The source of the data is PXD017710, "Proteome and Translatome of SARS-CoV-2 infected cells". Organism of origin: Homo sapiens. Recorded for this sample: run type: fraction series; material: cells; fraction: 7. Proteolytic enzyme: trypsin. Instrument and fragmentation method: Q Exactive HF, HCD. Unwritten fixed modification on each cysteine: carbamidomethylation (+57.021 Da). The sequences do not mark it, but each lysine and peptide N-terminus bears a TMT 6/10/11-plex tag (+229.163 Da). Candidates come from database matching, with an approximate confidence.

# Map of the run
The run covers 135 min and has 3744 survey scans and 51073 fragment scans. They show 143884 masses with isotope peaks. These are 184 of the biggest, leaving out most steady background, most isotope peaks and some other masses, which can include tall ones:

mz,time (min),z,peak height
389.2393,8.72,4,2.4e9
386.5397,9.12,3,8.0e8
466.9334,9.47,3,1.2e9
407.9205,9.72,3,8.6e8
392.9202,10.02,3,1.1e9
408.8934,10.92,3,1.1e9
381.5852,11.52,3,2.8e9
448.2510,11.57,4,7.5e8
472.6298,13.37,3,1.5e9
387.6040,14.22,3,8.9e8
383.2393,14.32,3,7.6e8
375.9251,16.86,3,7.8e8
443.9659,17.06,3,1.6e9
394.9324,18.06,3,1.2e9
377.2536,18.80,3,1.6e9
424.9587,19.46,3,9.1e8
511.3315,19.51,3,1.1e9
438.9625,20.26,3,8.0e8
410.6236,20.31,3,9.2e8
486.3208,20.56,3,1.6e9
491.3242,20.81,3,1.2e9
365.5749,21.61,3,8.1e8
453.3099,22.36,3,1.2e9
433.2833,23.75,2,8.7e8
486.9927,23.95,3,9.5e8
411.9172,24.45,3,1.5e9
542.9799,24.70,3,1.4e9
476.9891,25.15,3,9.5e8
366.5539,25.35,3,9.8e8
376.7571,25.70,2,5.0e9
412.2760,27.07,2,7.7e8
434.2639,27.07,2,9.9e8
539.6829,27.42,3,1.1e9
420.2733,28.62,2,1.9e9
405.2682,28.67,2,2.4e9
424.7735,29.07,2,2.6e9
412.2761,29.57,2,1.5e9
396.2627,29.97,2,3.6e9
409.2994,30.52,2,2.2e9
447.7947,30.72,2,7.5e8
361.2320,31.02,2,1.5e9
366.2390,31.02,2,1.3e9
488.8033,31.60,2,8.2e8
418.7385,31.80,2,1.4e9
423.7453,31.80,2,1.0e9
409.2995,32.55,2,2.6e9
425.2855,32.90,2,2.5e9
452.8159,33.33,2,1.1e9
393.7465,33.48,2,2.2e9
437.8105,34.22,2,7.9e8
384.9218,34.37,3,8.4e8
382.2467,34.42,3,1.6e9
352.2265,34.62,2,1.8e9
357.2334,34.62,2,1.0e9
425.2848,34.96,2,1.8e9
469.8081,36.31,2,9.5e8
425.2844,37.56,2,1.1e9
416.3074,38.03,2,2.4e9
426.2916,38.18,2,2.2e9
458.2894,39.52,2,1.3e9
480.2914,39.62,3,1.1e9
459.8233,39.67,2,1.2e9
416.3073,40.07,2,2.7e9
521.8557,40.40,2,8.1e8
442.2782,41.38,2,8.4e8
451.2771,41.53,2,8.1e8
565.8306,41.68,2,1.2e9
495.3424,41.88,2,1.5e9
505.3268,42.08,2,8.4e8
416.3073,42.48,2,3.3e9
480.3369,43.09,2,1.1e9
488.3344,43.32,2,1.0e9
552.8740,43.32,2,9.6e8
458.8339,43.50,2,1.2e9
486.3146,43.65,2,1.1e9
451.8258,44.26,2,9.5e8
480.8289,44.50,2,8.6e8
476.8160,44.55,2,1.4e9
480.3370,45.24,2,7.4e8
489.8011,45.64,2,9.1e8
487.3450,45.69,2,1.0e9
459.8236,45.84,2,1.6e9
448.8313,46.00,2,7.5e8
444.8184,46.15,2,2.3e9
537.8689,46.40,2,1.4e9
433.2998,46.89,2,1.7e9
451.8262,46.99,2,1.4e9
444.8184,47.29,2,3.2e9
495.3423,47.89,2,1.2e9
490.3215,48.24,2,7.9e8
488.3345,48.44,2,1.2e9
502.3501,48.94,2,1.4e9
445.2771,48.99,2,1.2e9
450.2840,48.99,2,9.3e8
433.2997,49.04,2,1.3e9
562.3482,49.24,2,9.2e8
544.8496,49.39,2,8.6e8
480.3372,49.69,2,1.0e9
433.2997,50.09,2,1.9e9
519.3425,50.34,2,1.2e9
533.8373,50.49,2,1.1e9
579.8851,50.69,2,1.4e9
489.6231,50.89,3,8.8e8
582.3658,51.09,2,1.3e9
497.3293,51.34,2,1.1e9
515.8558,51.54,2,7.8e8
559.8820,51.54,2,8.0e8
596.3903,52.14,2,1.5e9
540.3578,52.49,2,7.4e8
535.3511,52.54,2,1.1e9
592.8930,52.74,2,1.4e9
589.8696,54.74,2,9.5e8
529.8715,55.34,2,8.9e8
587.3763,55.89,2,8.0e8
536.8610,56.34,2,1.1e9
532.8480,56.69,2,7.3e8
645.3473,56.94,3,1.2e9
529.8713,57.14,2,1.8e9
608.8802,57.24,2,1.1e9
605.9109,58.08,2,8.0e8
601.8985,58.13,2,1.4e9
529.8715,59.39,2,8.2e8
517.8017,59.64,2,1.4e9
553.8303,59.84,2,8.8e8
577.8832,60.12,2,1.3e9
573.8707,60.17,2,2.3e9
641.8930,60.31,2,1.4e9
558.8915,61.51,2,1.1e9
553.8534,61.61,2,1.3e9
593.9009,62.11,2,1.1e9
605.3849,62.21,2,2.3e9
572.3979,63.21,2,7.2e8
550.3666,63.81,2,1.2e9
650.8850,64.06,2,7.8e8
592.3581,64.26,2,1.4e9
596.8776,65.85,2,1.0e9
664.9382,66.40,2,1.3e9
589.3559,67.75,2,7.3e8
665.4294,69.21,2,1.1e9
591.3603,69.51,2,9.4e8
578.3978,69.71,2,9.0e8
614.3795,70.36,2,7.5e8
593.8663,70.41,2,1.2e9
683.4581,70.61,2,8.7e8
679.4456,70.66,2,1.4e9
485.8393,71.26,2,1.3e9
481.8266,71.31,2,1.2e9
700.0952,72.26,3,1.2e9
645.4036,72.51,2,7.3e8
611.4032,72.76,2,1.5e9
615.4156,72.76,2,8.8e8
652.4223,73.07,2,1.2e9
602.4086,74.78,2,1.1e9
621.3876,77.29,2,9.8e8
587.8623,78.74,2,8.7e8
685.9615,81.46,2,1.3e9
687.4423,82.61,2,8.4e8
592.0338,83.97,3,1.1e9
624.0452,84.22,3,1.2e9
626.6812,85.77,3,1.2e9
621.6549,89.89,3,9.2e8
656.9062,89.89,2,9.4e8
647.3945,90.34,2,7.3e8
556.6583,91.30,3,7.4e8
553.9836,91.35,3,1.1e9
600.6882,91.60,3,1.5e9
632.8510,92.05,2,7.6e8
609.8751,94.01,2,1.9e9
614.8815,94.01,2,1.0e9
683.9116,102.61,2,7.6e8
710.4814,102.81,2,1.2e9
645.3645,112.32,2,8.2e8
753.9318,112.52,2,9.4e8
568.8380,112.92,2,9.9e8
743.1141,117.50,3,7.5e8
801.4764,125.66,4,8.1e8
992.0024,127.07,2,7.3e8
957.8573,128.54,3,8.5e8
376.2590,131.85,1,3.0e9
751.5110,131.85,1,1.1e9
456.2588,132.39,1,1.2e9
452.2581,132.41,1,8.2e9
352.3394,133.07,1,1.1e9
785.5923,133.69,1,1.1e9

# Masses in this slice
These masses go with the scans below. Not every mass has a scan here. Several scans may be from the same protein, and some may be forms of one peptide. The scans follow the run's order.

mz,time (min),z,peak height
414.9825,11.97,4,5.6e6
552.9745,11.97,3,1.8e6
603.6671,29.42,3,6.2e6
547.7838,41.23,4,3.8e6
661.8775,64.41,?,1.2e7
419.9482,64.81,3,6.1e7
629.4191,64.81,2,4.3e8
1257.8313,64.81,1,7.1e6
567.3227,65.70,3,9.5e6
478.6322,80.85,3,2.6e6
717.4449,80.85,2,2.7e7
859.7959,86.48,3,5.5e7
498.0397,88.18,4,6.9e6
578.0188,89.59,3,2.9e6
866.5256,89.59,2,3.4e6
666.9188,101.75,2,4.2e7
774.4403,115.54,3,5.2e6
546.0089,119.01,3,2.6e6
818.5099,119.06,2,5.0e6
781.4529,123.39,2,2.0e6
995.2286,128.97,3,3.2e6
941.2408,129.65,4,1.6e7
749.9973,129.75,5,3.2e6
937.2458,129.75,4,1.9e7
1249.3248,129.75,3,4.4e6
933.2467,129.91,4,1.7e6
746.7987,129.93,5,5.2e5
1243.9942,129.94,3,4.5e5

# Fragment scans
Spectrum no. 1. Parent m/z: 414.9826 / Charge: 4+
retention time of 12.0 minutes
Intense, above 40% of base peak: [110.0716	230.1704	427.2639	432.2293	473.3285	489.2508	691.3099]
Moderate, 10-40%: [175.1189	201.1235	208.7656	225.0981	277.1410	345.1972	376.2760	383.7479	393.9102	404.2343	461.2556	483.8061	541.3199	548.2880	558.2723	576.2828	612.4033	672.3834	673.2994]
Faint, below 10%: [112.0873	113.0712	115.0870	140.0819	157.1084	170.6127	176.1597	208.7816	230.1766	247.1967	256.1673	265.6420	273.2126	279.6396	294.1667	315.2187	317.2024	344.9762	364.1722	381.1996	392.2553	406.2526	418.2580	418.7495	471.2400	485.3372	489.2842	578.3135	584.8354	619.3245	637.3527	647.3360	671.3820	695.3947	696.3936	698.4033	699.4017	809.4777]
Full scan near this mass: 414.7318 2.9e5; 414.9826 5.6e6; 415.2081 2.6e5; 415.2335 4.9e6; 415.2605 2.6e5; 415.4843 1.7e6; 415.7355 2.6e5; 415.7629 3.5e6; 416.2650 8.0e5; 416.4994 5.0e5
Proposed sequence: DSGSDLSHRPK [0.99]
Protein: Histone acetyltransferase KAT7 (KAT7, O95251)
Assignments: y1 = 376.2760 | y2 = 473.3285 | y3^2 = 315.2187 | y4^2 = 383.7479 | y4^3 = 256.1673 | y5^2 = 427.2639 | y6^2 = 483.8061 | y7^2 = 541.3199 | y8^2 = 584.8354 | b1 = 345.1972 | b2 = 432.2293 | b3 = 489.2508 | b4 = 576.2828 | b5 = 691.3099 | y3-NH3 = 612.4033 | y5-H2O^2 = 418.2580 | y5-NH3^2 = 418.7495 | b3-H2O = 471.2400 | b4-H2O = 558.2723 | b5-H2O = 673.2994 | a1 = 317.2024 | a2 = 404.2343 | a3 = 461.2556 | a4 = 548.2880 | LS internal = 201.1235 | SH internal = 225.0981 | HR internal = 294.1667 | SHR internal = 381.1996 | immonium H = 110.0716 | immonium R-NH3 = 112.0873 | cleaved tag = 230.1704

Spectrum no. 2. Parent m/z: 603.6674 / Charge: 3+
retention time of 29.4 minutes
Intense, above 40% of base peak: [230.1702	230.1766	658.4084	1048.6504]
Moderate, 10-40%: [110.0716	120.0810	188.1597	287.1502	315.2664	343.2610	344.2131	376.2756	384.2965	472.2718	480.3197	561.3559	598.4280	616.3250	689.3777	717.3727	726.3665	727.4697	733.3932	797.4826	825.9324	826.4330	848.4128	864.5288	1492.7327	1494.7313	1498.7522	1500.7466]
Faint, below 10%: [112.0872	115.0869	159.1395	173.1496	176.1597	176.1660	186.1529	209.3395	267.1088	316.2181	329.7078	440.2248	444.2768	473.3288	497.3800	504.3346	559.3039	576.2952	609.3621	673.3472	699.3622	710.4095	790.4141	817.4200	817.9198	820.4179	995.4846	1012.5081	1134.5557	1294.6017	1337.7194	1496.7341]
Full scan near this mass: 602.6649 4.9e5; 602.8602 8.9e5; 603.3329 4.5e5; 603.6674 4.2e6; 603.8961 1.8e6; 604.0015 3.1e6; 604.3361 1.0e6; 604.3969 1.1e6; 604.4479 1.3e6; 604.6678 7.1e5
Proposed sequence: NQSGTMFRPGQK [0.99]
Protein: Peroxisomal ATPase PEX1 (PEX1, O43933)
Assignments: y1 = 376.2756 | y2 = 504.3346 | y3 = 561.3559 | y4 = 658.4084 | y4^2 = 329.7078 | y10 = 1337.7194 | y11^2 = 733.3932 | b1 = 344.2131 | b2 = 472.2718 | b3 = 559.3039 | b4 = 616.3250 | b5 = 717.3727 | b6 = 848.4128 | b7 = 995.4846 | b8^2 = 576.2952 | y5-NH3 = 797.4826 | b5-H2O = 699.3622 | b8-NH3 = 1134.5557 | a1 = 316.2181 | a2 = 444.2768 | a5 = 689.3777 | a6 = 820.4179 | immonium R-NH3 = 112.0872 | immonium F = 120.0810 | cleaved tag = 230.1702

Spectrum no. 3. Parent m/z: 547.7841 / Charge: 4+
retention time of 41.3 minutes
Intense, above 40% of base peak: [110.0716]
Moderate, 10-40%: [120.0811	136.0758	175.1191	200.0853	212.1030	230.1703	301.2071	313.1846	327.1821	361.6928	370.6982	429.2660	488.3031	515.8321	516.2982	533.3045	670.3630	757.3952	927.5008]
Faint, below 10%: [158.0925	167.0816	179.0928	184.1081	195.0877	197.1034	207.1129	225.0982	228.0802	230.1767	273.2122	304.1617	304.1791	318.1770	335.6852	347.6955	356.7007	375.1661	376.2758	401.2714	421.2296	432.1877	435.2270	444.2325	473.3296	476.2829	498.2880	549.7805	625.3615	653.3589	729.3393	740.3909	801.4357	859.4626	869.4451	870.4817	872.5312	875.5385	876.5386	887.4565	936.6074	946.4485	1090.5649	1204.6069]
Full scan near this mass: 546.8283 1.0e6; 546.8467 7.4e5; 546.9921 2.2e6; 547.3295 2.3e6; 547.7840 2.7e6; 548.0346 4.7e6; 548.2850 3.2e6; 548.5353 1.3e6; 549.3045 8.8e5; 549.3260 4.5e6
Proposed sequence: AQSHSFPNYGLSHGLTSR [0.99]
Protein: Haloacid dehalogenase-like hydrolase domain-containing protein 3 (HDHD3, Q9BSH5)
Assignments: y1 = 175.1191 | y4 = 476.2829 | y5 = 533.3045 | y6 = 670.3630 | y6^2 = 335.6852 | y7 = 757.3952 | y8 = 870.4817 | y9 = 927.5008 | y10 = 1090.5649 | y11 = 1204.6069 | b1 = 301.2071 | b2 = 429.2660 | b3 = 516.2982 | b4 = 653.3589 | b4^2 = 327.1821 | b5 = 740.3909 | b5^2 = 370.6982 | b6 = 887.4565 | b6^2 = 444.2325 | b8^2 = 549.7805 | y1-NH3 = 158.0925 | b3-H2O = 498.2880 | b4-H2O^2 = 318.1770 | b5-H2O^2 = 361.6928 | b6-H2O = 869.4451 | b6-H2O^2 = 435.2270 | a1 = 273.2122 | a2 = 401.2714 | a3 = 488.3031 | a4 = 625.3615 | a6 = 859.4626 | PN-CO internal = 184.1081 | HG internal = 195.0877 | SH-CO internal = 197.1034 | PN internal = 212.1030 | SH internal = 225.0982 | PNY internal = 375.1661 | PNYG internal = 432.1877 | immonium H = 110.0716 | immonium F = 120.0811 | immonium Y = 136.0758 | cleaved tag = 230.1703

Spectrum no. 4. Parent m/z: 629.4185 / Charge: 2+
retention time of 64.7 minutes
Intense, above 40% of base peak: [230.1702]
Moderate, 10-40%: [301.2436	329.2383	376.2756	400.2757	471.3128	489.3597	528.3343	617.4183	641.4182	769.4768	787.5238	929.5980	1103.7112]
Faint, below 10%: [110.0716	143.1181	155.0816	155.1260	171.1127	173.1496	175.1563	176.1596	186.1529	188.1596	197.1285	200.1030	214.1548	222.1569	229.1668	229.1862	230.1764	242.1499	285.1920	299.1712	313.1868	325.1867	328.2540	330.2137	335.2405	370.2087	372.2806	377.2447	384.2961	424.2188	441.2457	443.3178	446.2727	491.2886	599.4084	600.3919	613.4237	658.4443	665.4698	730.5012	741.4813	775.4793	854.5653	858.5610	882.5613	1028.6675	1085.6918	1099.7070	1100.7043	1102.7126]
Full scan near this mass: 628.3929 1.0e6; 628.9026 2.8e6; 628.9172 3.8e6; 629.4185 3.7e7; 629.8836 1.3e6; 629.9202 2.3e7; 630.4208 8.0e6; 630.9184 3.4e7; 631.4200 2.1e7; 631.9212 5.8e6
Proposed sequence: VAAGLQIK [0.99]
Protein: Importin subunit beta-1 (KPNB1, Q14974)
Assignments: y1 = 376.2756 | y2 = 489.3597 | y3 = 617.4183 | y4 = 730.5012 | y5 = 787.5238 | y6 = 858.5610 | y7 = 929.5980 | b1 = 329.2383 | b2 = 400.2757 | b3 = 471.3128 | b4 = 528.3343 | b5 = 641.4182 | b6 = 769.4768 | b7 = 882.5613 | y3-H2O = 599.4084 | y3-NH3 = 600.3919 | a1 = 301.2436 | a2 = 372.2806 | a3 = 443.3178 | a5 = 613.4237 | a6 = 741.4813 | a7 = 854.5653 | GL-CO internal = 143.1181 | GL internal = 171.1127 | AAG internal = 200.1030 | LQ-CO internal = 214.1548 | LQ internal = 242.1499 | GLQ internal = 299.1712 | AAGL internal = 313.1868 | AGLQ internal = 370.2087 | cleaved tag = 230.1702

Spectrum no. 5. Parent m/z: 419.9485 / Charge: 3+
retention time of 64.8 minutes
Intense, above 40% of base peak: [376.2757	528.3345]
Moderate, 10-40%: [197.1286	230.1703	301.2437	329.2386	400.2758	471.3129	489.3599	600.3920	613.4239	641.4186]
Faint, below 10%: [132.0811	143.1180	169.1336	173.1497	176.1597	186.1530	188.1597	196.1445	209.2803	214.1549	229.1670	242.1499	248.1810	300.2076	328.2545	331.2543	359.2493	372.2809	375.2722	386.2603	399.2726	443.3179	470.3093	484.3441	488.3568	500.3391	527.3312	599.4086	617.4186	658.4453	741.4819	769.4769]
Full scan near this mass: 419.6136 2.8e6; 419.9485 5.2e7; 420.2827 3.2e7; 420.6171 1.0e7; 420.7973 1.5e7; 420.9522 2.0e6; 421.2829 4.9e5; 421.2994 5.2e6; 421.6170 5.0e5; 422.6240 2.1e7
The same neutral mass as scan 4, at another charge and at about the same time. The peaks in common include that scan's b2, b3, b4, b5, b6, y1, y2 and y3.
Proposed sequence: VAAGLQIK [0.99]
Protein: Importin subunit beta-1 (KPNB1, Q14974)
Assignments: y1 = 376.2757 | y2 = 489.3599 | y3 = 617.4186 | b1 = 329.2386 | b2 = 400.2758 | b3 = 471.3129 | b4 = 528.3345 | b5 = 641.4186 | b6 = 769.4769 | y1-NH3 = 359.2493 | y3-H2O = 599.4086 | y3-NH3 = 600.3920 | a1 = 301.2437 | a2 = 372.2809 | a3 = 443.3179 | a4 = 500.3391 | a5 = 613.4239 | a6 = 741.4819 | LQ-CO internal = 214.1549 | LQ internal = 242.1499 | cleaved tag = 230.1703

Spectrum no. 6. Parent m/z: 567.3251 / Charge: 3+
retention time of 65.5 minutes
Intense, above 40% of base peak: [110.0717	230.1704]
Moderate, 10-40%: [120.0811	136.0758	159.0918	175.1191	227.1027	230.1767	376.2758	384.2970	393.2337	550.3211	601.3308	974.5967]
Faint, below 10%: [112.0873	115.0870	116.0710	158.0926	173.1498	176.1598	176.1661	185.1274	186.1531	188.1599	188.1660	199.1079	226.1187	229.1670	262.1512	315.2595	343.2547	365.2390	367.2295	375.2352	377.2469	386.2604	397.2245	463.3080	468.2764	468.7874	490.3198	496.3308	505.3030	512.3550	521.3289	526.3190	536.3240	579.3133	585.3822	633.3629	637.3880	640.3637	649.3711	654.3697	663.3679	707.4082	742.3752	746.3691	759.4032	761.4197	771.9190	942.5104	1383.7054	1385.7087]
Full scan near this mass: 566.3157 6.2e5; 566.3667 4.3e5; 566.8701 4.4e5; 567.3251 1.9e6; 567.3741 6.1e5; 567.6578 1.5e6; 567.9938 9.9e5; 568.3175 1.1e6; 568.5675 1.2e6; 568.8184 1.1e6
Proposed sequence: YWYKPEISR [0.99]
Protein: Tensin-1 (TNS1, Q9HBL0)
Assignments: y1 = 175.1191 | y2 = 262.1512 | y3 = 375.2352 | y5 = 601.3308 | y8^2 = 654.3697 | b1 = 393.2337 | b2 = 579.3133 | b3 = 742.3752 | b4^2 = 550.3211 | b6^2 = 663.3679 | y1-NH3 = 158.0926 | a1 = 365.2390 | WYK internal = 707.4082 | immonium R-NH3 = 112.0873 | immonium Y = 136.0758 | immonium W = 159.0918 | cleaved tag = 230.1704

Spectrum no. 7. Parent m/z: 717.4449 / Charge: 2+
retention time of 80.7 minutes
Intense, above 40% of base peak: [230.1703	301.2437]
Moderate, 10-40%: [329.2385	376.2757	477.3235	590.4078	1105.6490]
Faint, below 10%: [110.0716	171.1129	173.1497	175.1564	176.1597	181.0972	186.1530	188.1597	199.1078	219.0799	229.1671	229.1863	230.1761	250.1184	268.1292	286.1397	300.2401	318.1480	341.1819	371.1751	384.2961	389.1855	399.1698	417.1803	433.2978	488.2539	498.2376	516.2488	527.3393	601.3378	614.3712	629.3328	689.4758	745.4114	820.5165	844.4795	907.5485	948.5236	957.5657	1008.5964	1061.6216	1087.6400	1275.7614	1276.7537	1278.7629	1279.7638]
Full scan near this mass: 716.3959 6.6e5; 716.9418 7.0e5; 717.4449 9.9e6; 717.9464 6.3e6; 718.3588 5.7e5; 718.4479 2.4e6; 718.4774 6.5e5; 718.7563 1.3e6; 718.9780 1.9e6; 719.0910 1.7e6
Proposed sequence: VPTSMVLTK [0.99]
Protein: Mitochondrial antiviral-signaling protein (MAVS, Q7Z434)
Assignments: y1 = 376.2757 | y2 = 477.3235 | y3 = 590.4078 | y4 = 689.4758 | y5 = 820.5165 | y6 = 907.5485 | y7 = 1008.5964 | y8 = 1105.6490 | b1 = 329.2385 | b3 = 527.3393 | b4 = 614.3712 | b5 = 745.4114 | b6 = 844.4795 | b7 = 957.5657 | y8-H2O = 1087.6400 | a1 = 301.2437 | PT-CO internal = 171.1129 | PT-H2O internal = 181.0972 | PT internal = 199.1078 | SM internal = 219.0799 | PTS-H2O internal = 268.1292 | PTS internal = 286.1397 | SMV internal = 318.1480 | PTSM internal = 417.1803 | PTSMV internal = 516.2488 | PTSMVL internal = 629.3328 | cleaved tag = 230.1703

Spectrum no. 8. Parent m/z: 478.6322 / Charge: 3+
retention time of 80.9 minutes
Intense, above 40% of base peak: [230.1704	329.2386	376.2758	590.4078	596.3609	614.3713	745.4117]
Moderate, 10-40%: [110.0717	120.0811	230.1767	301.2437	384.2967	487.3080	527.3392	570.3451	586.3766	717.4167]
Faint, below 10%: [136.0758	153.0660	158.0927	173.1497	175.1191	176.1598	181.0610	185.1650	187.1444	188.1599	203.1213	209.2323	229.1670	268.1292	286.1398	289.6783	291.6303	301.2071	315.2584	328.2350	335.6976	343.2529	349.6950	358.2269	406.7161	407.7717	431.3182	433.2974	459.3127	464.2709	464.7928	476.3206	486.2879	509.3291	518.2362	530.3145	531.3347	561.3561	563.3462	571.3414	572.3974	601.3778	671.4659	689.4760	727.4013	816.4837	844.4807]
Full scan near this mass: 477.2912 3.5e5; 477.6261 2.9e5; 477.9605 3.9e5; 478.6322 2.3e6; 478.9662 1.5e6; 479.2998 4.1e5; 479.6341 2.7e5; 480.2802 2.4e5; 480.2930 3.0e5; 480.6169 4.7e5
The same neutral mass as scan 7, at another charge and at about the same time. The peaks in common include that scan's b1, b3, b4, b5, b6, y1, y3 and y4.
Proposed sequence: VPTSMVLTK [0.99]
Protein: Mitochondrial antiviral-signaling protein (MAVS, Q7Z434)
Assignments: y1 = 376.2758 | y3 = 590.4078 | y4 = 689.4760 | b1 = 329.2386 | b3 = 527.3392 | b4 = 614.3713 | b5 = 745.4117 | b6 = 844.4807 | y2-H2O = 459.3127 | y3-H2O = 572.3974 | y4-H2O = 671.4659 | b3-H2O = 509.3291 | b4-H2O = 596.3609 | b5-H2O = 727.4013 | a1 = 301.2437 | a4 = 586.3766 | a5 = 717.4167 | a6 = 816.4837 | PTS-H2O internal = 268.1292 | PTS internal = 286.1398 | cleaved tag = 230.1704

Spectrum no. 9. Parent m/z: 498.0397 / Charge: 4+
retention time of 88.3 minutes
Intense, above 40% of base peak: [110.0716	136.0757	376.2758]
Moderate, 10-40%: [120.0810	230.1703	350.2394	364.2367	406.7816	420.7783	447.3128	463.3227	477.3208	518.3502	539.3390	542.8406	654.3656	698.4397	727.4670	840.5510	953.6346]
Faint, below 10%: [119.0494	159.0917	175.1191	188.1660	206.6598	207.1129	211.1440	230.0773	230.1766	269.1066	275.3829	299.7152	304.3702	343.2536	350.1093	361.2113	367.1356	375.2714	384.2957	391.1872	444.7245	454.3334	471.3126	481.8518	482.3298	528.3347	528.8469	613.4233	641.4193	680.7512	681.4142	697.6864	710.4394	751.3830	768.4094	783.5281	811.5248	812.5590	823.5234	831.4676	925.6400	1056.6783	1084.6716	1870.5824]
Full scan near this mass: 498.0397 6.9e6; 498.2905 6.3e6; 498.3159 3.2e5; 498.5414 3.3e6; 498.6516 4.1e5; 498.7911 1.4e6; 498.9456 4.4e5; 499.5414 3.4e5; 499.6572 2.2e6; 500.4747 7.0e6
Proposed sequence: RLVELLMHNDYK [0.98]
Protein: Importin subunit alpha-7 (KPNA6, O60684) (or a close relative)
Assignments: y1 = 376.2758 | y2 = 539.3390 | y3 = 654.3656 | y4 = 768.4094 | b3^2 = 299.7152 | b4 = 727.4670 | b4^2 = 364.2367 | b5 = 840.5510 | b5^2 = 420.7783 | b6 = 953.6346 | b6^2 = 477.3208 | b7 = 1084.6716 | b7^2 = 542.8406 | y4-NH3 = 751.3830 | y5-NH3^2 = 444.7245 | b2-NH3 = 482.3298 | b4-NH3 = 710.4394 | b5-NH3 = 823.5234 | a5 = 812.5590 | a6 = 925.6400 | a7 = 1056.6783 | ND internal = 230.0773 | MH internal = 269.1066 | HND internal = 367.1356 | immonium H = 110.0716 | immonium Y = 136.0757 | cleaved tag = 230.1703

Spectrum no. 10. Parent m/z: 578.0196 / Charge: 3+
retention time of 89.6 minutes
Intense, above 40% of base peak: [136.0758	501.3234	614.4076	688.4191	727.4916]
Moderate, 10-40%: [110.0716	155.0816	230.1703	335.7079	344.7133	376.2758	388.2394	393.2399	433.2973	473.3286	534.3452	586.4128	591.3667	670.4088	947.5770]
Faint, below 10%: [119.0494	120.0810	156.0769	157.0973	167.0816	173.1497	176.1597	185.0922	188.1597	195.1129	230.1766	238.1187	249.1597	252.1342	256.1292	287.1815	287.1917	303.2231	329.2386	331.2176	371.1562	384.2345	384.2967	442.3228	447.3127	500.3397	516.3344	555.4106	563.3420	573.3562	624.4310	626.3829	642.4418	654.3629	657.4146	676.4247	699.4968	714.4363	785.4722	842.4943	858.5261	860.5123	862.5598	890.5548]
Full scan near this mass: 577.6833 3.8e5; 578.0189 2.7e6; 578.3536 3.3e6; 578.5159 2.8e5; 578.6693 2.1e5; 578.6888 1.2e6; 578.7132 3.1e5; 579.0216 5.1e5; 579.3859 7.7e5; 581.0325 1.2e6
Proposed sequence: TGILLYGPPGTGK [0.99]
Protein: Peroxisomal ATPase PEX1 (PEX1, O43933)
Assignments: y1 = 376.2758 | y2 = 433.2973 | y3 = 534.3452 | y4 = 591.3667 | y5 = 688.4191 | y5^2 = 344.7133 | y6 = 785.4722 | y6^2 = 393.2399 | y7 = 842.4943 | b1 = 331.2176 | b2 = 388.2394 | b3 = 501.3234 | b4 = 614.4076 | b5 = 727.4916 | b6 = 890.5548 | b7 = 947.5770 | y3-H2O = 516.3344 | y4-H2O = 573.3562 | y4-H2O^2 = 287.1815 | y5-H2O = 670.4088 | y5-H2O^2 = 335.7079 | y6-H2O^2 = 384.2345 | a1 = 303.2231 | a3 = 473.3286 | a4 = 586.4128 | a5 = 699.4968 | a6 = 862.5598 | GP internal = 155.0816 | PP internal = 195.1129 | PGT-H2O internal = 238.1187 | GPP internal = 252.1342 | PGT internal = 256.1292 | immonium Y = 136.0758 | cleaved tag = 230.1703

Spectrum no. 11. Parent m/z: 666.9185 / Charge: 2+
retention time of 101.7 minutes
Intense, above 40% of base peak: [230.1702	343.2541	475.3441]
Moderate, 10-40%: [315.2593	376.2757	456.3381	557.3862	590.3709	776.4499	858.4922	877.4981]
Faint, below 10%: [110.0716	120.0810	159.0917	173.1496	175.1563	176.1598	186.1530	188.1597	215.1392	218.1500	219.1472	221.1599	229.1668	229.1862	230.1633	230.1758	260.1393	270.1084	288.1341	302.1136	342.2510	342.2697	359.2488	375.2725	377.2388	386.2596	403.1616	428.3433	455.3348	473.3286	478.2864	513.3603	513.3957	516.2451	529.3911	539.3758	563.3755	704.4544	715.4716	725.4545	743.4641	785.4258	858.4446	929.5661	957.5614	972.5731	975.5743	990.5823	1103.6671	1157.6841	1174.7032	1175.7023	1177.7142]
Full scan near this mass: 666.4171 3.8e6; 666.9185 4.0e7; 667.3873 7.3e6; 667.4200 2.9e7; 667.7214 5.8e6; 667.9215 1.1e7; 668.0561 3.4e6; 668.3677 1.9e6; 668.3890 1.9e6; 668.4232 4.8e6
Proposed sequence: LLTWDVK [0.99]
Protein: Haloacid dehalogenase-like hydrolase domain-containing protein 3 (HDHD3, Q9BSH5)
Assignments: y1 = 376.2757 | y2 = 475.3441 | y3 = 590.3709 | y4 = 776.4499 | y5 = 877.4981 | y6 = 990.5823 | b1 = 343.2541 | b2 = 456.3381 | b3 = 557.3862 | b4 = 743.4641 | b5 = 858.4922 | b6 = 957.5614 | y1-NH3 = 359.2488 | y6-H2O = 972.5731 | b3-H2O = 539.3758 | b4-H2O = 725.4545 | a1 = 315.2593 | a2 = 428.3433 | a3 = 529.3911 | a4 = 715.4716 | a6 = 929.5661 | LT internal = 215.1392 | TW-CO internal = 260.1393 | TW internal = 288.1341 | WD internal = 302.1136 | TWD internal = 403.1616 | LTWD internal = 516.2451 | immonium W = 159.0917 | cleaved tag = 230.1702

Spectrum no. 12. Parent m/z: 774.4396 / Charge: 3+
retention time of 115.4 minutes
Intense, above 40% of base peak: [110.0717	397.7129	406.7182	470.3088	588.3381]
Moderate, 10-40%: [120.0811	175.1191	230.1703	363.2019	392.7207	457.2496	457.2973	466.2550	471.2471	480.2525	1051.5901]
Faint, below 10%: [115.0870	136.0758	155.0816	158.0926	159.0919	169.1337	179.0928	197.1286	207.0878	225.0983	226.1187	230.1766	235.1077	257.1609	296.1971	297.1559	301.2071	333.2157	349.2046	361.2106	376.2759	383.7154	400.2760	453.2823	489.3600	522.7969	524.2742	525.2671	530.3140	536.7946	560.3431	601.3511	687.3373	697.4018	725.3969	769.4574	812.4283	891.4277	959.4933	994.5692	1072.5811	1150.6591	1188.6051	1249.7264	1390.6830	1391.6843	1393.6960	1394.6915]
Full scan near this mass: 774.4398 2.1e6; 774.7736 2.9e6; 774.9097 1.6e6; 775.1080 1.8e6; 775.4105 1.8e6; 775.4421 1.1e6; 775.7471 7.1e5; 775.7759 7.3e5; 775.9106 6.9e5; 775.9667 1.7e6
Proposed sequence: AVGMHSFLVVGPQALDPVVR [0.99]
Protein: Haloacid dehalogenase-like hydrolase domain-containing protein 3 (HDHD3, Q9BSH5)
Assignments: y1 = 175.1191 | y4 = 470.3088 | y7 = 769.4574 | y9 = 994.5692 | y10 = 1051.5901 | y11 = 1150.6591 | y12 = 1249.7264 | b1 = 301.2071 | b2 = 400.2760 | b3 = 457.2973 | b4 = 588.3381 | b5 = 725.3969 | b5^2 = 363.2019 | b6 = 812.4283 | b6^2 = 406.7182 | b7 = 959.4933 | b7^2 = 480.2525 | b8 = 1072.5811 | b8^2 = 536.7946 | y1-NH3 = 158.0926 | y2-NH3 = 257.1609 | y4-NH3 = 453.2823 | b6-H2O^2 = 397.7129 | b7-H2O^2 = 471.2471 | a4 = 560.3431 | a5 = 697.4018 | GP internal = 155.0816 | PV-CO internal = 169.1337 | PV internal = 197.1286 | HS-H2O internal = 207.0878 | HS internal = 225.0983 | PQ internal = 226.1187 | SF internal = 235.1077 | PVV internal = 296.1971 | PQA internal = 297.1559 | PQALD internal = 525.2671 | immonium H = 110.0717 | immonium F = 120.0811 | cleaved tag = 230.1703

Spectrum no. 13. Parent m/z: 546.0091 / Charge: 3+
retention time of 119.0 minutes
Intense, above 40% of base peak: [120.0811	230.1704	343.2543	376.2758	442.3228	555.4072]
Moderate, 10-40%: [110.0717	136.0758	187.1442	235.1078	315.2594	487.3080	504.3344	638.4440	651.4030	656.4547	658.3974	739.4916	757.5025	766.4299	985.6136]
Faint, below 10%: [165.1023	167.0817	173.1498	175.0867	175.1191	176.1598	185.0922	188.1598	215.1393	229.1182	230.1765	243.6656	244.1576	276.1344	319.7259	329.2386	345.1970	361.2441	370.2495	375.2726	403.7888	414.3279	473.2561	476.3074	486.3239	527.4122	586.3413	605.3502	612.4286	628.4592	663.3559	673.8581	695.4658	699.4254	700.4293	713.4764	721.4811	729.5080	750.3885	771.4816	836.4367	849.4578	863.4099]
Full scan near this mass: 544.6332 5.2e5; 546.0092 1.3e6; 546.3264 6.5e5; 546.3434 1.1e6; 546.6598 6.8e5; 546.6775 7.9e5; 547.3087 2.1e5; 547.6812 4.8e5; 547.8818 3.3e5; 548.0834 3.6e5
Proposed sequence: LVLTTLDFQK [0.99]
Protein: Peroxisomal ATPase PEX1 (PEX1, O43933)
Assignments: y1 = 376.2758 | y2 = 504.3344 | y3 = 651.4030 | y4 = 766.4299 | b1 = 343.2543 | b2 = 442.3228 | b3 = 555.4072 | b4 = 656.4547 | b5 = 757.5025 | b7 = 985.6136 | y2-H2O = 486.3239 | y2-NH3 = 487.3080 | y2-NH3^2 = 244.1576 | b4-H2O = 638.4440 | b5-H2O = 739.4916 | a1 = 315.2594 | a2 = 414.3279 | a3 = 527.4122 | a4 = 628.4592 | a5 = 729.5080 | LT-CO internal = 187.1442 | LT internal = 215.1393 | LD internal = 229.1182 | FQ internal = 276.1344 | immonium F = 120.0811 | cleaved tag = 230.1704

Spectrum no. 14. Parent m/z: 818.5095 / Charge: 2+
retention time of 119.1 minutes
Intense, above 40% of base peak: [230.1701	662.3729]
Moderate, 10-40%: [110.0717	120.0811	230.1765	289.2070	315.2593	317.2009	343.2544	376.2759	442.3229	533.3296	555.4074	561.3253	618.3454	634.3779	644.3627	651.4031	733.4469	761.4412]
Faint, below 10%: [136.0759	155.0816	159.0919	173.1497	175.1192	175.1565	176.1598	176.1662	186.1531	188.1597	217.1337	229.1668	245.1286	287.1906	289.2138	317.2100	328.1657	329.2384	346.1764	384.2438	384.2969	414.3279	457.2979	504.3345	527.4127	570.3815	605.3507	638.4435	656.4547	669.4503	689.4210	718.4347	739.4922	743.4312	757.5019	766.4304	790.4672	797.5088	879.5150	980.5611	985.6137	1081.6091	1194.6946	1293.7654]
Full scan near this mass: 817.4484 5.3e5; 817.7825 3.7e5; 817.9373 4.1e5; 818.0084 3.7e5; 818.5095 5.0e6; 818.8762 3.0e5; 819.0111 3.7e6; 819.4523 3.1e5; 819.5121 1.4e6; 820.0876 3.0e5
Same neutral mass as scan 13, at another charge and at about the same time. Recurring here: that scan's b3, b4, b5, b7, y1, y2, y3 and y4.
Proposed sequence: LVLTTLDFQK [0.99]
Protein: Peroxisomal ATPase PEX1 (PEX1, O43933)
Assignments: y1 = 376.2759 | y2 = 504.3345 | y3 = 651.4031 | y4 = 766.4304 | y5 = 879.5150 | y6 = 980.5611 | y7 = 1081.6091 | y8 = 1194.6946 | y9 = 1293.7654 | b1 = 343.2544 | b2 = 442.3229 | b3 = 555.4074 | b4 = 656.4547 | b5 = 757.5019 | b7 = 985.6137 | y3-NH3 = 634.3779 | b4-H2O = 638.4435 | b5-H2O = 739.4922 | a1 = 315.2593 | a2 = 414.3279 | a3 = 527.4127 | immonium F = 120.0811 | cleaved tag = 230.1701

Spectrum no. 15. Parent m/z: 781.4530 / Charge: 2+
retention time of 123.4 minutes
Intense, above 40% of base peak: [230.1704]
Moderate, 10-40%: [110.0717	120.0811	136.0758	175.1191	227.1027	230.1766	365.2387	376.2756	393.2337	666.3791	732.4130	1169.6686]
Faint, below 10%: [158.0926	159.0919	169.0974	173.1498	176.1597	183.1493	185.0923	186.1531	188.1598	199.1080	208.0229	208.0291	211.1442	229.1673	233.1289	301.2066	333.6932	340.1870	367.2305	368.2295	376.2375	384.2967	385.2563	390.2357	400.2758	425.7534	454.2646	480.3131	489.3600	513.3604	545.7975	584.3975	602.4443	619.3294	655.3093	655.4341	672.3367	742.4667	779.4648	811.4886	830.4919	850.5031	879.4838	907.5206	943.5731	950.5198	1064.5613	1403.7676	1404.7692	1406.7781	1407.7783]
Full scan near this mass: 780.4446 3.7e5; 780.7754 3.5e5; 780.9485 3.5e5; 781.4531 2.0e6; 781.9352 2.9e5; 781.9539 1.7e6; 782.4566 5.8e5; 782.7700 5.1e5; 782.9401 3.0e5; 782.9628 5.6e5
Proposed sequence: YPELFANLPIR [0.99]
Protein: Peroxisomal ATPase PEX1 (PEX1, O43933)
Assignments: y1 = 175.1191 | y3 = 385.2563 | y7 = 830.4919 | y8 = 943.5731 | y10 = 1169.6686 | b1 = 393.2337 | b3 = 619.3294 | b4 = 732.4130 | b5 = 879.4838 | b6 = 950.5198 | b7 = 1064.5613 | y1-NH3 = 158.0926 | y3-NH3 = 368.2295 | a1 = 365.2387 | PEL internal = 340.1870 | PELFAN internal = 672.3367 | immonium F = 120.0811 | immonium Y = 136.0758 | cleaved tag = 230.1704

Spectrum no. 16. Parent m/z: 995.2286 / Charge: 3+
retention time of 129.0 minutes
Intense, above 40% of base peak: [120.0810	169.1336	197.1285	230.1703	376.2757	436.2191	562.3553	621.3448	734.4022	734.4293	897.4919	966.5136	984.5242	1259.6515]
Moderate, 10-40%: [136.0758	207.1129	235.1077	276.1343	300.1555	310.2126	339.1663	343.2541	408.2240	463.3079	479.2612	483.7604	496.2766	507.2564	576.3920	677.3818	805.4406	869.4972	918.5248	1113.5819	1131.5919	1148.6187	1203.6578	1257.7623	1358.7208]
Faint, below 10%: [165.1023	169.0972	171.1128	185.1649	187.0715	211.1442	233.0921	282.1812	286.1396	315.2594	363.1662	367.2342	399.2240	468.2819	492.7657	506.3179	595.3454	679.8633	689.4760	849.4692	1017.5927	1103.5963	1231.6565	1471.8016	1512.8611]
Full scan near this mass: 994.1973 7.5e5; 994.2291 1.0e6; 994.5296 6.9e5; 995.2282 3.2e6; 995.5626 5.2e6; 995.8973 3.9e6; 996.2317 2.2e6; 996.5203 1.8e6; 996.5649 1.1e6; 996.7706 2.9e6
Proposed sequence: LYDLYSFQVIPVLGEVIAGDWK [0.99]
Protein: 2-methoxy-6-polyprenyl-1,4-benzoquinol methylase, mitochondrial (COQ5, Q5HYK3)
Assignments: y1 = 376.2757 | y2 = 562.3553 | y3 = 677.3818 | y4 = 734.4022 | y5 = 805.4406 | y6 = 918.5248 | y7 = 1017.5927 | y9 = 1203.6578 | y12 = 1512.8611 | b1 = 343.2541 | b2 = 506.3179 | b3 = 621.3448 | b4 = 734.4293 | b5 = 897.4919 | b6 = 984.5242 | b7 = 1131.5919 | b8 = 1259.6515 | b9 = 1358.7208 | b10 = 1471.8016 | b6-H2O = 966.5136 | b7-H2O = 1113.5819 | a1 = 315.2594 | a5 = 869.4972 | a7 = 1103.5963 | a8 = 1231.6565 | PV-CO internal = 169.1336 | LG internal = 171.1128 | GE internal = 187.0715 | PV internal = 197.1285 | SF-CO internal = 207.1129 | IP internal = 211.1442 | SF internal = 235.1077 | FQ internal = 276.1343 | GEV internal = 286.1396 | LGE internal = 300.1555 | VIP internal = 310.2126 | SFQ internal = 363.1662 | PVLG internal = 367.2342 | VLGE internal = 399.2240 | PVLGE internal = 496.2766 | PVLGEV internal = 595.3454 | immonium F = 120.0810 | immonium Y = 136.0758 | cleaved tag = 230.1703

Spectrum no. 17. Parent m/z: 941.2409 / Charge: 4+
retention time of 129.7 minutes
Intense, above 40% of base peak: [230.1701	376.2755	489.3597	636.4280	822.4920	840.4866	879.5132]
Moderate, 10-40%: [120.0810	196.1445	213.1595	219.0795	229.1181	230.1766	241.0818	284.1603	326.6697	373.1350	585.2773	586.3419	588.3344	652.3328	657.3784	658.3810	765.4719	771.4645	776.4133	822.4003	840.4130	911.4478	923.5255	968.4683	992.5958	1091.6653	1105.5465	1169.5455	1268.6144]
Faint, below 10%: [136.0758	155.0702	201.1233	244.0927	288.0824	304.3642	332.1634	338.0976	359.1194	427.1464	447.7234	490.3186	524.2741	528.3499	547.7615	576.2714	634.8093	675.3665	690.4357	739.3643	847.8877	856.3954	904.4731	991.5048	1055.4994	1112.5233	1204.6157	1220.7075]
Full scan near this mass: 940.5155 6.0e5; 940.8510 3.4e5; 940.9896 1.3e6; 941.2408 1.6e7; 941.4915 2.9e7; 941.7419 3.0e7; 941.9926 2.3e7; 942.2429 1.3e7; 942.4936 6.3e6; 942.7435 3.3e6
Proposed sequence: M[Oxidation]FQSTAGSGGVQEDALM[Oxidation]AVSTLVEVLGGEFLK [0.99]
Protein: Importin subunit beta-1 (KPNB1, Q14974)
Assignments: y1 = 376.2755 | y2 = 489.3597 | y3 = 636.4280 | y4 = 765.4719 | y5 = 822.4920 | y6 = 879.5132 | y7 = 992.5958 | y8 = 1091.6653 | y9 = 1220.7075 | b2 = 524.2741 | b3 = 652.3328 | b4 = 739.3643 | b5 = 840.4130 | b6 = 911.4478 | b7 = 968.4683 | b8 = 1055.4994 | b9 = 1112.5233 | b10 = 1169.5455 | b11 = 1268.6144 | b3-CH4SO = 588.3344 | b4-CH4SO = 675.3665 | b5-CH4SO = 776.4133 | b5-H2O = 822.4003 | b7-CH4SO = 904.4731 | b8-CH4SO = 991.5048 | b10-CH4SO = 1105.5465 | b11-CH4SO = 1204.6157 | VE-CO internal = 201.1233 | LV internal = 213.1595 | M[Oxidation]A internal = 219.0795 | VE internal = 229.1181 | GGE internal = 244.0927 | ALM[Oxidation] internal = 332.1634 | QED internal = 373.1350 | immonium F = 120.0810 | cleaved tag = 230.1701

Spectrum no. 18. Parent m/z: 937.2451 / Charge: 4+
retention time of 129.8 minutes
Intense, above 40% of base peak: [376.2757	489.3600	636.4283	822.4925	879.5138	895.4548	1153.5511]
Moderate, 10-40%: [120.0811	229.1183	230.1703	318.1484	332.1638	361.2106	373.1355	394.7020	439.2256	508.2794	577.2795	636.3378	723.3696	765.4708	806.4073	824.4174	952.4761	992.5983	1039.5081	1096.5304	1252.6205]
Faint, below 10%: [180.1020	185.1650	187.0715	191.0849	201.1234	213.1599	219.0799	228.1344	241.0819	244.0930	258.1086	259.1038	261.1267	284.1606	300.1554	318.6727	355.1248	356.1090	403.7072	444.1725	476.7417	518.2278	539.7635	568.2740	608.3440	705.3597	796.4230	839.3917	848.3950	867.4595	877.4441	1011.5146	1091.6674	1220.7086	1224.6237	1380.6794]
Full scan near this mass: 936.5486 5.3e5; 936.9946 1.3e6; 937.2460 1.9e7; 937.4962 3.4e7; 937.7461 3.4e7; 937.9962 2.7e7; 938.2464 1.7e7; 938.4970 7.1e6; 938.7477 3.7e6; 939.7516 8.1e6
Compared with scan 17, the neutral mass is about 15.98 Da lighter. Recurring here: that scan's y2, y3, y4, y5, y6, y7, y8 and y9. Moved by the same mass: that scan's b2 to 508.2794, b3 to 636.3378, b4 to 723.3696, b5 to 824.4174, b6 to 895.4548.
Proposed sequence: MFQSTAGSGGVQEDALM[Oxidation]AVSTLVEVLGGEFLK [0.99]
Protein: Importin subunit beta-1 (KPNB1, Q14974)
Assignments: y1 = 376.2757 | y2 = 489.3600 | y3 = 636.4283 | y4 = 765.4708 | y5 = 822.4925 | y6 = 879.5138 | y7 = 992.5983 | y8 = 1091.6674 | y9 = 1220.7086 | b1 = 361.2106 | b2 = 508.2794 | b3 = 636.3378 | b4 = 723.3696 | b5 = 824.4174 | b6 = 895.4548 | b7 = 952.4761 | b8 = 1039.5081 | b9 = 1096.5304 | b10 = 1153.5511 | b11 = 1252.6205 | b12 = 1380.6794 | b4-H2O = 705.3597 | b5-H2O = 806.4073 | b6-H2O = 877.4441 | a3 = 608.3440 | a5 = 796.4230 | a6 = 867.4595 | a8 = 1011.5146 | a11 = 1224.6237 | LV-CO internal = 185.1650 | DA internal = 187.0715 | M[Oxidation]A-CO internal = 191.0849 | VE-CO internal = 201.1234 | LV internal = 213.1599 | M[Oxidation]A internal = 219.0799 | VQ internal = 228.1344 | VE internal = 229.1183 | GGE internal = 244.0930 | QE internal = 258.1086 | GSGG internal = 259.1038 | LM[Oxidation] internal = 261.1267 | DAL internal = 300.1554 | M[Oxidation]AV internal = 318.1484 | ALM[Oxidation] internal = 332.1638 | QED-H2O internal = 355.1248 | QED internal = 373.1355 | QEDA internal = 444.1725 | immonium F = 120.0811 | cleaved tag = 230.1703

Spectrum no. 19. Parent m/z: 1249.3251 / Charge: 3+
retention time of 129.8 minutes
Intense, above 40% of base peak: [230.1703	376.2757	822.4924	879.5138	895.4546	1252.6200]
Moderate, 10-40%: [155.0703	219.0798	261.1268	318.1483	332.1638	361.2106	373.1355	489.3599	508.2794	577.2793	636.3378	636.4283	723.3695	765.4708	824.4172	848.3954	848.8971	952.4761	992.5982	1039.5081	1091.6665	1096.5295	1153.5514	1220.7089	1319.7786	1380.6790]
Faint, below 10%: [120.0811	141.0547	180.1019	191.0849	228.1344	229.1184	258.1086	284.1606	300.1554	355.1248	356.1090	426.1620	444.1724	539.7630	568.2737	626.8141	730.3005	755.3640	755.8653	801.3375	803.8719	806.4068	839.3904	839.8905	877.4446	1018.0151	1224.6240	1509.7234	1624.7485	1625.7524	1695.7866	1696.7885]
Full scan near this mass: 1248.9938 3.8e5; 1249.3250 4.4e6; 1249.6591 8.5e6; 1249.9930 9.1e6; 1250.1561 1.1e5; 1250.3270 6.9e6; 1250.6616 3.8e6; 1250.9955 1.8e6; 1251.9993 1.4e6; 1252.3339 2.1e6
The same neutral mass as scan 18, in a different charge state and at about the same time. Recurring here: scan 18's y2, y3, y4, y5, y6, y7, y8 and y9.
Proposed sequence: MFQSTAGSGGVQEDALM[Oxidation]AVSTLVEVLGGEFLK [0.99]
Protein: Importin subunit beta-1 (KPNB1, Q14974)
Assignments: y1 = 376.2757 | y2 = 489.3599 | y3 = 636.4283 | y4 = 765.4708 | y5 = 822.4924 | y6 = 879.5138 | y7 = 992.5982 | y8 = 1091.6665 | y9 = 1220.7089 | y10 = 1319.7786 | b1 = 361.2106 | b2 = 508.2794 | b3 = 636.3378 | b4 = 723.3695 | b5 = 824.4172 | b6 = 895.4546 | b7 = 952.4761 | b8 = 1039.5081 | b9 = 1096.5295 | b10 = 1153.5514 | b11 = 1252.6200 | b12 = 1380.6790 | b13 = 1509.7234 | b14 = 1624.7485 | b15 = 1695.7866 | b5-H2O = 806.4068 | b6-H2O = 877.4446 | a11 = 1224.6240 | M[Oxidation]A-CO internal = 191.0849 | M[Oxidation]A internal = 219.0798 | VQ internal = 228.1344 | VE internal = 229.1184 | QE internal = 258.1086 | LM[Oxidation] internal = 261.1268 | DAL internal = 300.1554 | M[Oxidation]AV internal = 318.1483 | ALM[Oxidation] internal = 332.1638 | QED-H2O internal = 355.1248 | QED internal = 373.1355 | QEDA internal = 444.1724 | immonium F = 120.0811 | cleaved tag = 230.1703 | b14+i = 1625.7524 | b15+i = 1696.7885

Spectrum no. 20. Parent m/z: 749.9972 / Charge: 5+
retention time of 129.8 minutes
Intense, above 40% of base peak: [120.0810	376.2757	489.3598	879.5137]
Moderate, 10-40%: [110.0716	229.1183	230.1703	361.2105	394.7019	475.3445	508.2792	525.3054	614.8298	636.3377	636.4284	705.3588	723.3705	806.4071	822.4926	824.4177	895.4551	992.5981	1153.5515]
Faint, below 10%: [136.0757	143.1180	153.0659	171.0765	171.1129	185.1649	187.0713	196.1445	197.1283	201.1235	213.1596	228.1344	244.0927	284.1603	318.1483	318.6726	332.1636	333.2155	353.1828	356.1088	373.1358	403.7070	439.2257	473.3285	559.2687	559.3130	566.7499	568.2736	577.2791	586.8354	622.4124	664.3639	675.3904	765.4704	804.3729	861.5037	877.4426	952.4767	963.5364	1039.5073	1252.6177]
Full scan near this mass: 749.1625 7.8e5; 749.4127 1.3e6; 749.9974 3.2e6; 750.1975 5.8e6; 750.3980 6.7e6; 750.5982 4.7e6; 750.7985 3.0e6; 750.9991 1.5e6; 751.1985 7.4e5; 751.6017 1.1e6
Same neutral mass as scan 18, in a different charge state and at about the same time. Recurring here: scan 18's b11, y1, y2, y3, y4, y5, y6 and y7.
Proposed sequence: MFQSTAGSGGVQEDALM[Oxidation]AVSTLVEVLGGEFLK [0.99]
Protein: Importin subunit beta-1 (KPNB1, Q14974)
Assignments: y1 = 376.2757 | y2 = 489.3598 | y3 = 636.4284 | y4 = 765.4704 | y5 = 822.4926 | y6 = 879.5137 | y7 = 992.5981 | b1 = 361.2105 | b2 = 508.2792 | b3 = 636.3377 | b4 = 723.3705 | b5 = 824.4177 | b6 = 895.4551 | b7 = 952.4767 | b8 = 1039.5073 | b10 = 1153.5515 | b11 = 1252.6177 | y6-H2O = 861.5037 | b4-H2O = 705.3588 | b5-H2O = 806.4071 | b6-H2O = 877.4426 | a1 = 333.2155 | AV-CO internal = 143.1180 | AV internal = 171.1129 | LV-CO internal = 185.1649 | DA internal = 187.0713 | VE-CO internal = 201.1235 | LV internal = 213.1596 | VQ internal = 228.1344 | VE internal = 229.1183 | GGE internal = 244.0927 | M[Oxidation]AV internal = 318.1483 | ALM[Oxidation] internal = 332.1636 | QED internal = 373.1358 | immonium F = 120.0810 | cleaved tag = 230.1703

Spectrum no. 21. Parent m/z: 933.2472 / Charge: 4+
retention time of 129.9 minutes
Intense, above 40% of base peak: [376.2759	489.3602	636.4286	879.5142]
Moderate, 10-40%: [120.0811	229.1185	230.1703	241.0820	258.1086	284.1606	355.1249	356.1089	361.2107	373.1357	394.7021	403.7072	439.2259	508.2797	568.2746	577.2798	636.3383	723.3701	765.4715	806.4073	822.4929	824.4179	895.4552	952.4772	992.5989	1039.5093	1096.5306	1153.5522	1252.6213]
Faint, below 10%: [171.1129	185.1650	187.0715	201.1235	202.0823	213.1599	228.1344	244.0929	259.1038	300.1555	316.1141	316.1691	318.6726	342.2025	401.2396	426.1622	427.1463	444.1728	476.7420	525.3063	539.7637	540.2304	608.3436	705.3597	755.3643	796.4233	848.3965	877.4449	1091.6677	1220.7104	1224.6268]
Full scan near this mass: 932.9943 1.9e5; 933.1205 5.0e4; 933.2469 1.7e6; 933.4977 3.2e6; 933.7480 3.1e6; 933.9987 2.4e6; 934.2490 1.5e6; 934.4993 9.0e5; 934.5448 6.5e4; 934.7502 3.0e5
Against scan 20, this peptide measures about 15.99 Da lighter. Recurring here: that scan's b11, y1, y2, y3, y4, y5, y6 and y7.
Proposed sequence: MFQSTAGSGGVQEDALMAVSTLVEVLGGEFLK [0.99]
Protein: Importin subunit beta-1 (KPNB1, Q14974)
Assignments: y1 = 376.2759 | y2 = 489.3602 | y3 = 636.4286 | y4 = 765.4715 | y5 = 822.4929 | y6 = 879.5142 | y7 = 992.5989 | y8 = 1091.6677 | y9 = 1220.7104 | b1 = 361.2107 | b2 = 508.2797 | b3 = 636.3383 | b4 = 723.3701 | b5 = 824.4179 | b6 = 895.4552 | b7 = 952.4772 | b8 = 1039.5093 | b9 = 1096.5306 | b10 = 1153.5522 | b11 = 1252.6213 | b4-H2O = 705.3597 | b5-H2O = 806.4073 | b6-H2O = 877.4449 | a3 = 608.3436 | a5 = 796.4233 | a11 = 1224.6268 | AV internal = 171.1129 | LV-CO internal = 185.1650 | DA internal = 187.0715 | VE-CO internal = 201.1235 | GSG internal = 202.0823 | LV internal = 213.1599 | VQ internal = 228.1344 | VE internal = 229.1185 | GGE internal = 244.0929 | QE internal = 258.1086 | GSGG internal = 259.1038 | DAL internal = 300.1555 | EDA internal = 316.1141 | ALM internal = 316.1691 | LVE internal = 342.2025 | QED-H2O internal = 355.1249 | QED internal = 373.1357 | VSTL internal = 401.2396 | QEDA internal = 444.1728 | immonium F = 120.0811 | cleaved tag = 230.1703

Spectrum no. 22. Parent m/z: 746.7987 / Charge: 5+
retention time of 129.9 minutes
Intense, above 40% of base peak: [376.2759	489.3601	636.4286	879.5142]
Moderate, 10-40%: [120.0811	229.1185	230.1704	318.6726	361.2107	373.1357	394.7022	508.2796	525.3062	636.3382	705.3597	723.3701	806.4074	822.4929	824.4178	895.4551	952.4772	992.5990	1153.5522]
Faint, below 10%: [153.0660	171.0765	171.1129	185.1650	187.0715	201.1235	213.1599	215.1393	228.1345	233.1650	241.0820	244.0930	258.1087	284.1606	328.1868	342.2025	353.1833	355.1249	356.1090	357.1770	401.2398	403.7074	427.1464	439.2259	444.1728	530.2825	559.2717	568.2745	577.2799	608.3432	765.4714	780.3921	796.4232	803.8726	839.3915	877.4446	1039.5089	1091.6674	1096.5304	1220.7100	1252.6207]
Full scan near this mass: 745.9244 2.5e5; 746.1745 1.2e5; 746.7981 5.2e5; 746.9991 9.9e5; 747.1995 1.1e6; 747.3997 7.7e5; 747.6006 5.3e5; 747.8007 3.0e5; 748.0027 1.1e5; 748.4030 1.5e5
Same neutral mass as scan 21, at another charge and at about the same time. Shared peaks include that scan's y2, y3, y4, y5, y6, y7, y8 and y9.
Proposed sequence: MFQSTAGSGGVQEDALMAVSTLVEVLGGEFLK [0.99]
Protein: Importin subunit beta-1 (KPNB1, Q14974)
Assignments: y1 = 376.2759 | y2 = 489.3601 | y3 = 636.4286 | y4 = 765.4714 | y5 = 822.4929 | y6 = 879.5142 | y7 = 992.5990 | y8 = 1091.6674 | y9 = 1220.7100 | b1 = 361.2107 | b2 = 508.2796 | b3 = 636.3382 | b4 = 723.3701 | b5 = 824.4178 | b6 = 895.4551 | b7 = 952.4772 | b8 = 1039.5089 | b9 = 1096.5304 | b10 = 1153.5522 | b11 = 1252.6207 | b4-H2O = 705.3597 | b5-H2O = 806.4074 | b6-H2O = 877.4446 | a3 = 608.3432 | a5 = 796.4232 | AV internal = 171.1129 | LV-CO internal = 185.1650 | DA internal = 187.0715 | VE-CO internal = 201.1235 | LV internal = 213.1599 | TL internal = 215.1393 | VQ internal = 228.1345 | VE internal = 229.1185 | GGE internal = 244.0930 | QE internal = 258.1087 | VEV internal = 328.1868 | LVE internal = 342.2025 | QED-H2O internal = 355.1249 | VQE internal = 357.1770 | QED internal = 373.1357 | VSTL internal = 401.2398 | QEDA internal = 444.1728 | immonium F = 120.0811 | cleaved tag = 230.1704

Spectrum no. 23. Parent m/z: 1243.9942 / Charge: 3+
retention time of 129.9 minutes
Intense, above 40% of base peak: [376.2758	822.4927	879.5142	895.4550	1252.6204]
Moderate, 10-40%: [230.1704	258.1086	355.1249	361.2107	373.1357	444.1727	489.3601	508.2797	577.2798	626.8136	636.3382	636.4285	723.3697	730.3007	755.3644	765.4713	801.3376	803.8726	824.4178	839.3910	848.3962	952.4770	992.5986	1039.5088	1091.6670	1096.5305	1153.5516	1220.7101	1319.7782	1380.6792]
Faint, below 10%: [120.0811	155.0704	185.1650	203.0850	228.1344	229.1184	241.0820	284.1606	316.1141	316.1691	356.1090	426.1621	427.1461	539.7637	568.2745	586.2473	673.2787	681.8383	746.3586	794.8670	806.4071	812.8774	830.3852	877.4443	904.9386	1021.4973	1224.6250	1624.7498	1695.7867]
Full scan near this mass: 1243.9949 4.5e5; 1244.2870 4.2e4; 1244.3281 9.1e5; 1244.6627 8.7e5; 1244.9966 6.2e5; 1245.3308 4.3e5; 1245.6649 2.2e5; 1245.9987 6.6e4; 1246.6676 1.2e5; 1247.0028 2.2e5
Same neutral mass as scan 21, at another charge and at about the same time. Recurring here: scan 21's y2, y3, y4, y5, y6, y7, y8 and y9.
Proposed sequence: MFQSTAGSGGVQEDALMAVSTLVEVLGGEFLK [0.99]
Protein: Importin subunit beta-1 (KPNB1, Q14974)
Assignments: y1 = 376.2758 | y2 = 489.3601 | y3 = 636.4285 | y4 = 765.4713 | y5 = 822.4927 | y6 = 879.5142 | y7 = 992.5986 | y8 = 1091.6670 | y9 = 1220.7101 | y10 = 1319.7782 | b1 = 361.2107 | b2 = 508.2797 | b3 = 636.3382 | b4 = 723.3697 | b5 = 824.4178 | b6 = 895.4550 | b7 = 952.4770 | b8 = 1039.5088 | b9 = 1096.5305 | b10 = 1153.5516 | b11 = 1252.6204 | b12 = 1380.6792 | b14 = 1624.7498 | b15 = 1695.7867 | b5-H2O = 806.4071 | b6-H2O = 877.4443 | b8-H2O = 1021.4973 | a11 = 1224.6250 | MA internal = 203.0850 | VQ internal = 228.1344 | VE internal = 229.1184 | QE internal = 258.1086 | EDA internal = 316.1141 | ALM internal = 316.1691 | QED-H2O internal = 355.1249 | QED internal = 373.1357 | QEDA internal = 444.1727 | immonium F = 120.0811 | cleaved tag = 230.1704

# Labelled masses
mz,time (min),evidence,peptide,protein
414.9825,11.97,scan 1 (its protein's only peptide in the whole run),DSGSDLSHRPK,KAT7 (rests on one peptide)
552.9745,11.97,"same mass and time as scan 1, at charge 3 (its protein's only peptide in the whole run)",DSGSDLSHRPK,KAT7 (rests on one peptide)
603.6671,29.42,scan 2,NQSGTMFRPGQK,PEX1
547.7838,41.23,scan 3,AQSHSFPNYGLSHGLTSR,HDHD3
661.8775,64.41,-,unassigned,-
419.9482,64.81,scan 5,VAAGLQIK,KPNB1
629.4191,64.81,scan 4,VAAGLQIK,KPNB1
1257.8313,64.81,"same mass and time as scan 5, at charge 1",VAAGLQIK,KPNB1
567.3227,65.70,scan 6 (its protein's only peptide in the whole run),YWYKPEISR,TNS1 (rests on one peptide)
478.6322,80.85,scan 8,VPTSMVLTK,MAVS
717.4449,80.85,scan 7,VPTSMVLTK,MAVS
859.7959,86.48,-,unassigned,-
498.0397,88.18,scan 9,RLVELLMHNDYK,KPNA6 (or a close relative)
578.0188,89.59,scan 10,TGILLYGPPGTGK,PEX1
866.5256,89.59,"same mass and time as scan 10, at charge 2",TGILLYGPPGTGK,PEX1
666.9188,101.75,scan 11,LLTWDVK,HDHD3
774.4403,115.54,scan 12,AVGMHSFLVVGPQALDPVVR,HDHD3
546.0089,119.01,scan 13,LVLTTLDFQK,PEX1
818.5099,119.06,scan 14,LVLTTLDFQK,PEX1
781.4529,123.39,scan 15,YPELFANLPIR,PEX1
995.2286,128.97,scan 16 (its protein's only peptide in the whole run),LYDLYSFQVIPVLGEVIAGDWK,COQ5 (rests on one peptide)
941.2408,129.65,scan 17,M[Oxidation]FQSTAGSGGVQEDALM[Oxidation]AVSTLVEVLGGEFLK,KPNB1
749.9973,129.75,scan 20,MFQSTAGSGGVQEDALM[Oxidation]AVSTLVEVLGGEFLK,KPNB1
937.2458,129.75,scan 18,MFQSTAGSGGVQEDALM[Oxidation]AVSTLVEVLGGEFLK,KPNB1
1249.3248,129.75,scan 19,MFQSTAGSGGVQEDALM[Oxidation]AVSTLVEVLGGEFLK,KPNB1
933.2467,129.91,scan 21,MFQSTAGSGGVQEDALMAVSTLVEVLGGEFLK,KPNB1
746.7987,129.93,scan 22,MFQSTAGSGGVQEDALMAVSTLVEVLGGEFLK,KPNB1
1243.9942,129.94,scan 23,MFQSTAGSGGVQEDALMAVSTLVEVLGGEFLK,KPNB1

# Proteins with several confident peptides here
- Scans 2, 10, 13, 14 and 15: 4 peptides of Peroxisomal ATPase PEX1 (PEX1, O43933). These scans cover residues 807-816, 862-872, 875-887 and 1268-1279 of its 1283 residues.
- Scans 3, 11 and 12: 3 peptides of Haloacid dehalogenase-like hydrolase domain-containing protein 3 (HDHD3, Q9BSH5). These scans cover residues 9-15, 55-72 and 203-222 of its 251 residues.
- Scans 4, 5, 17, 18, 19, 20, 21, 22 and 23: 2 peptides of Importin subunit beta-1 (KPNB1, Q14974). These scans cover residues 55-62 and 614-645 of its 876 residues.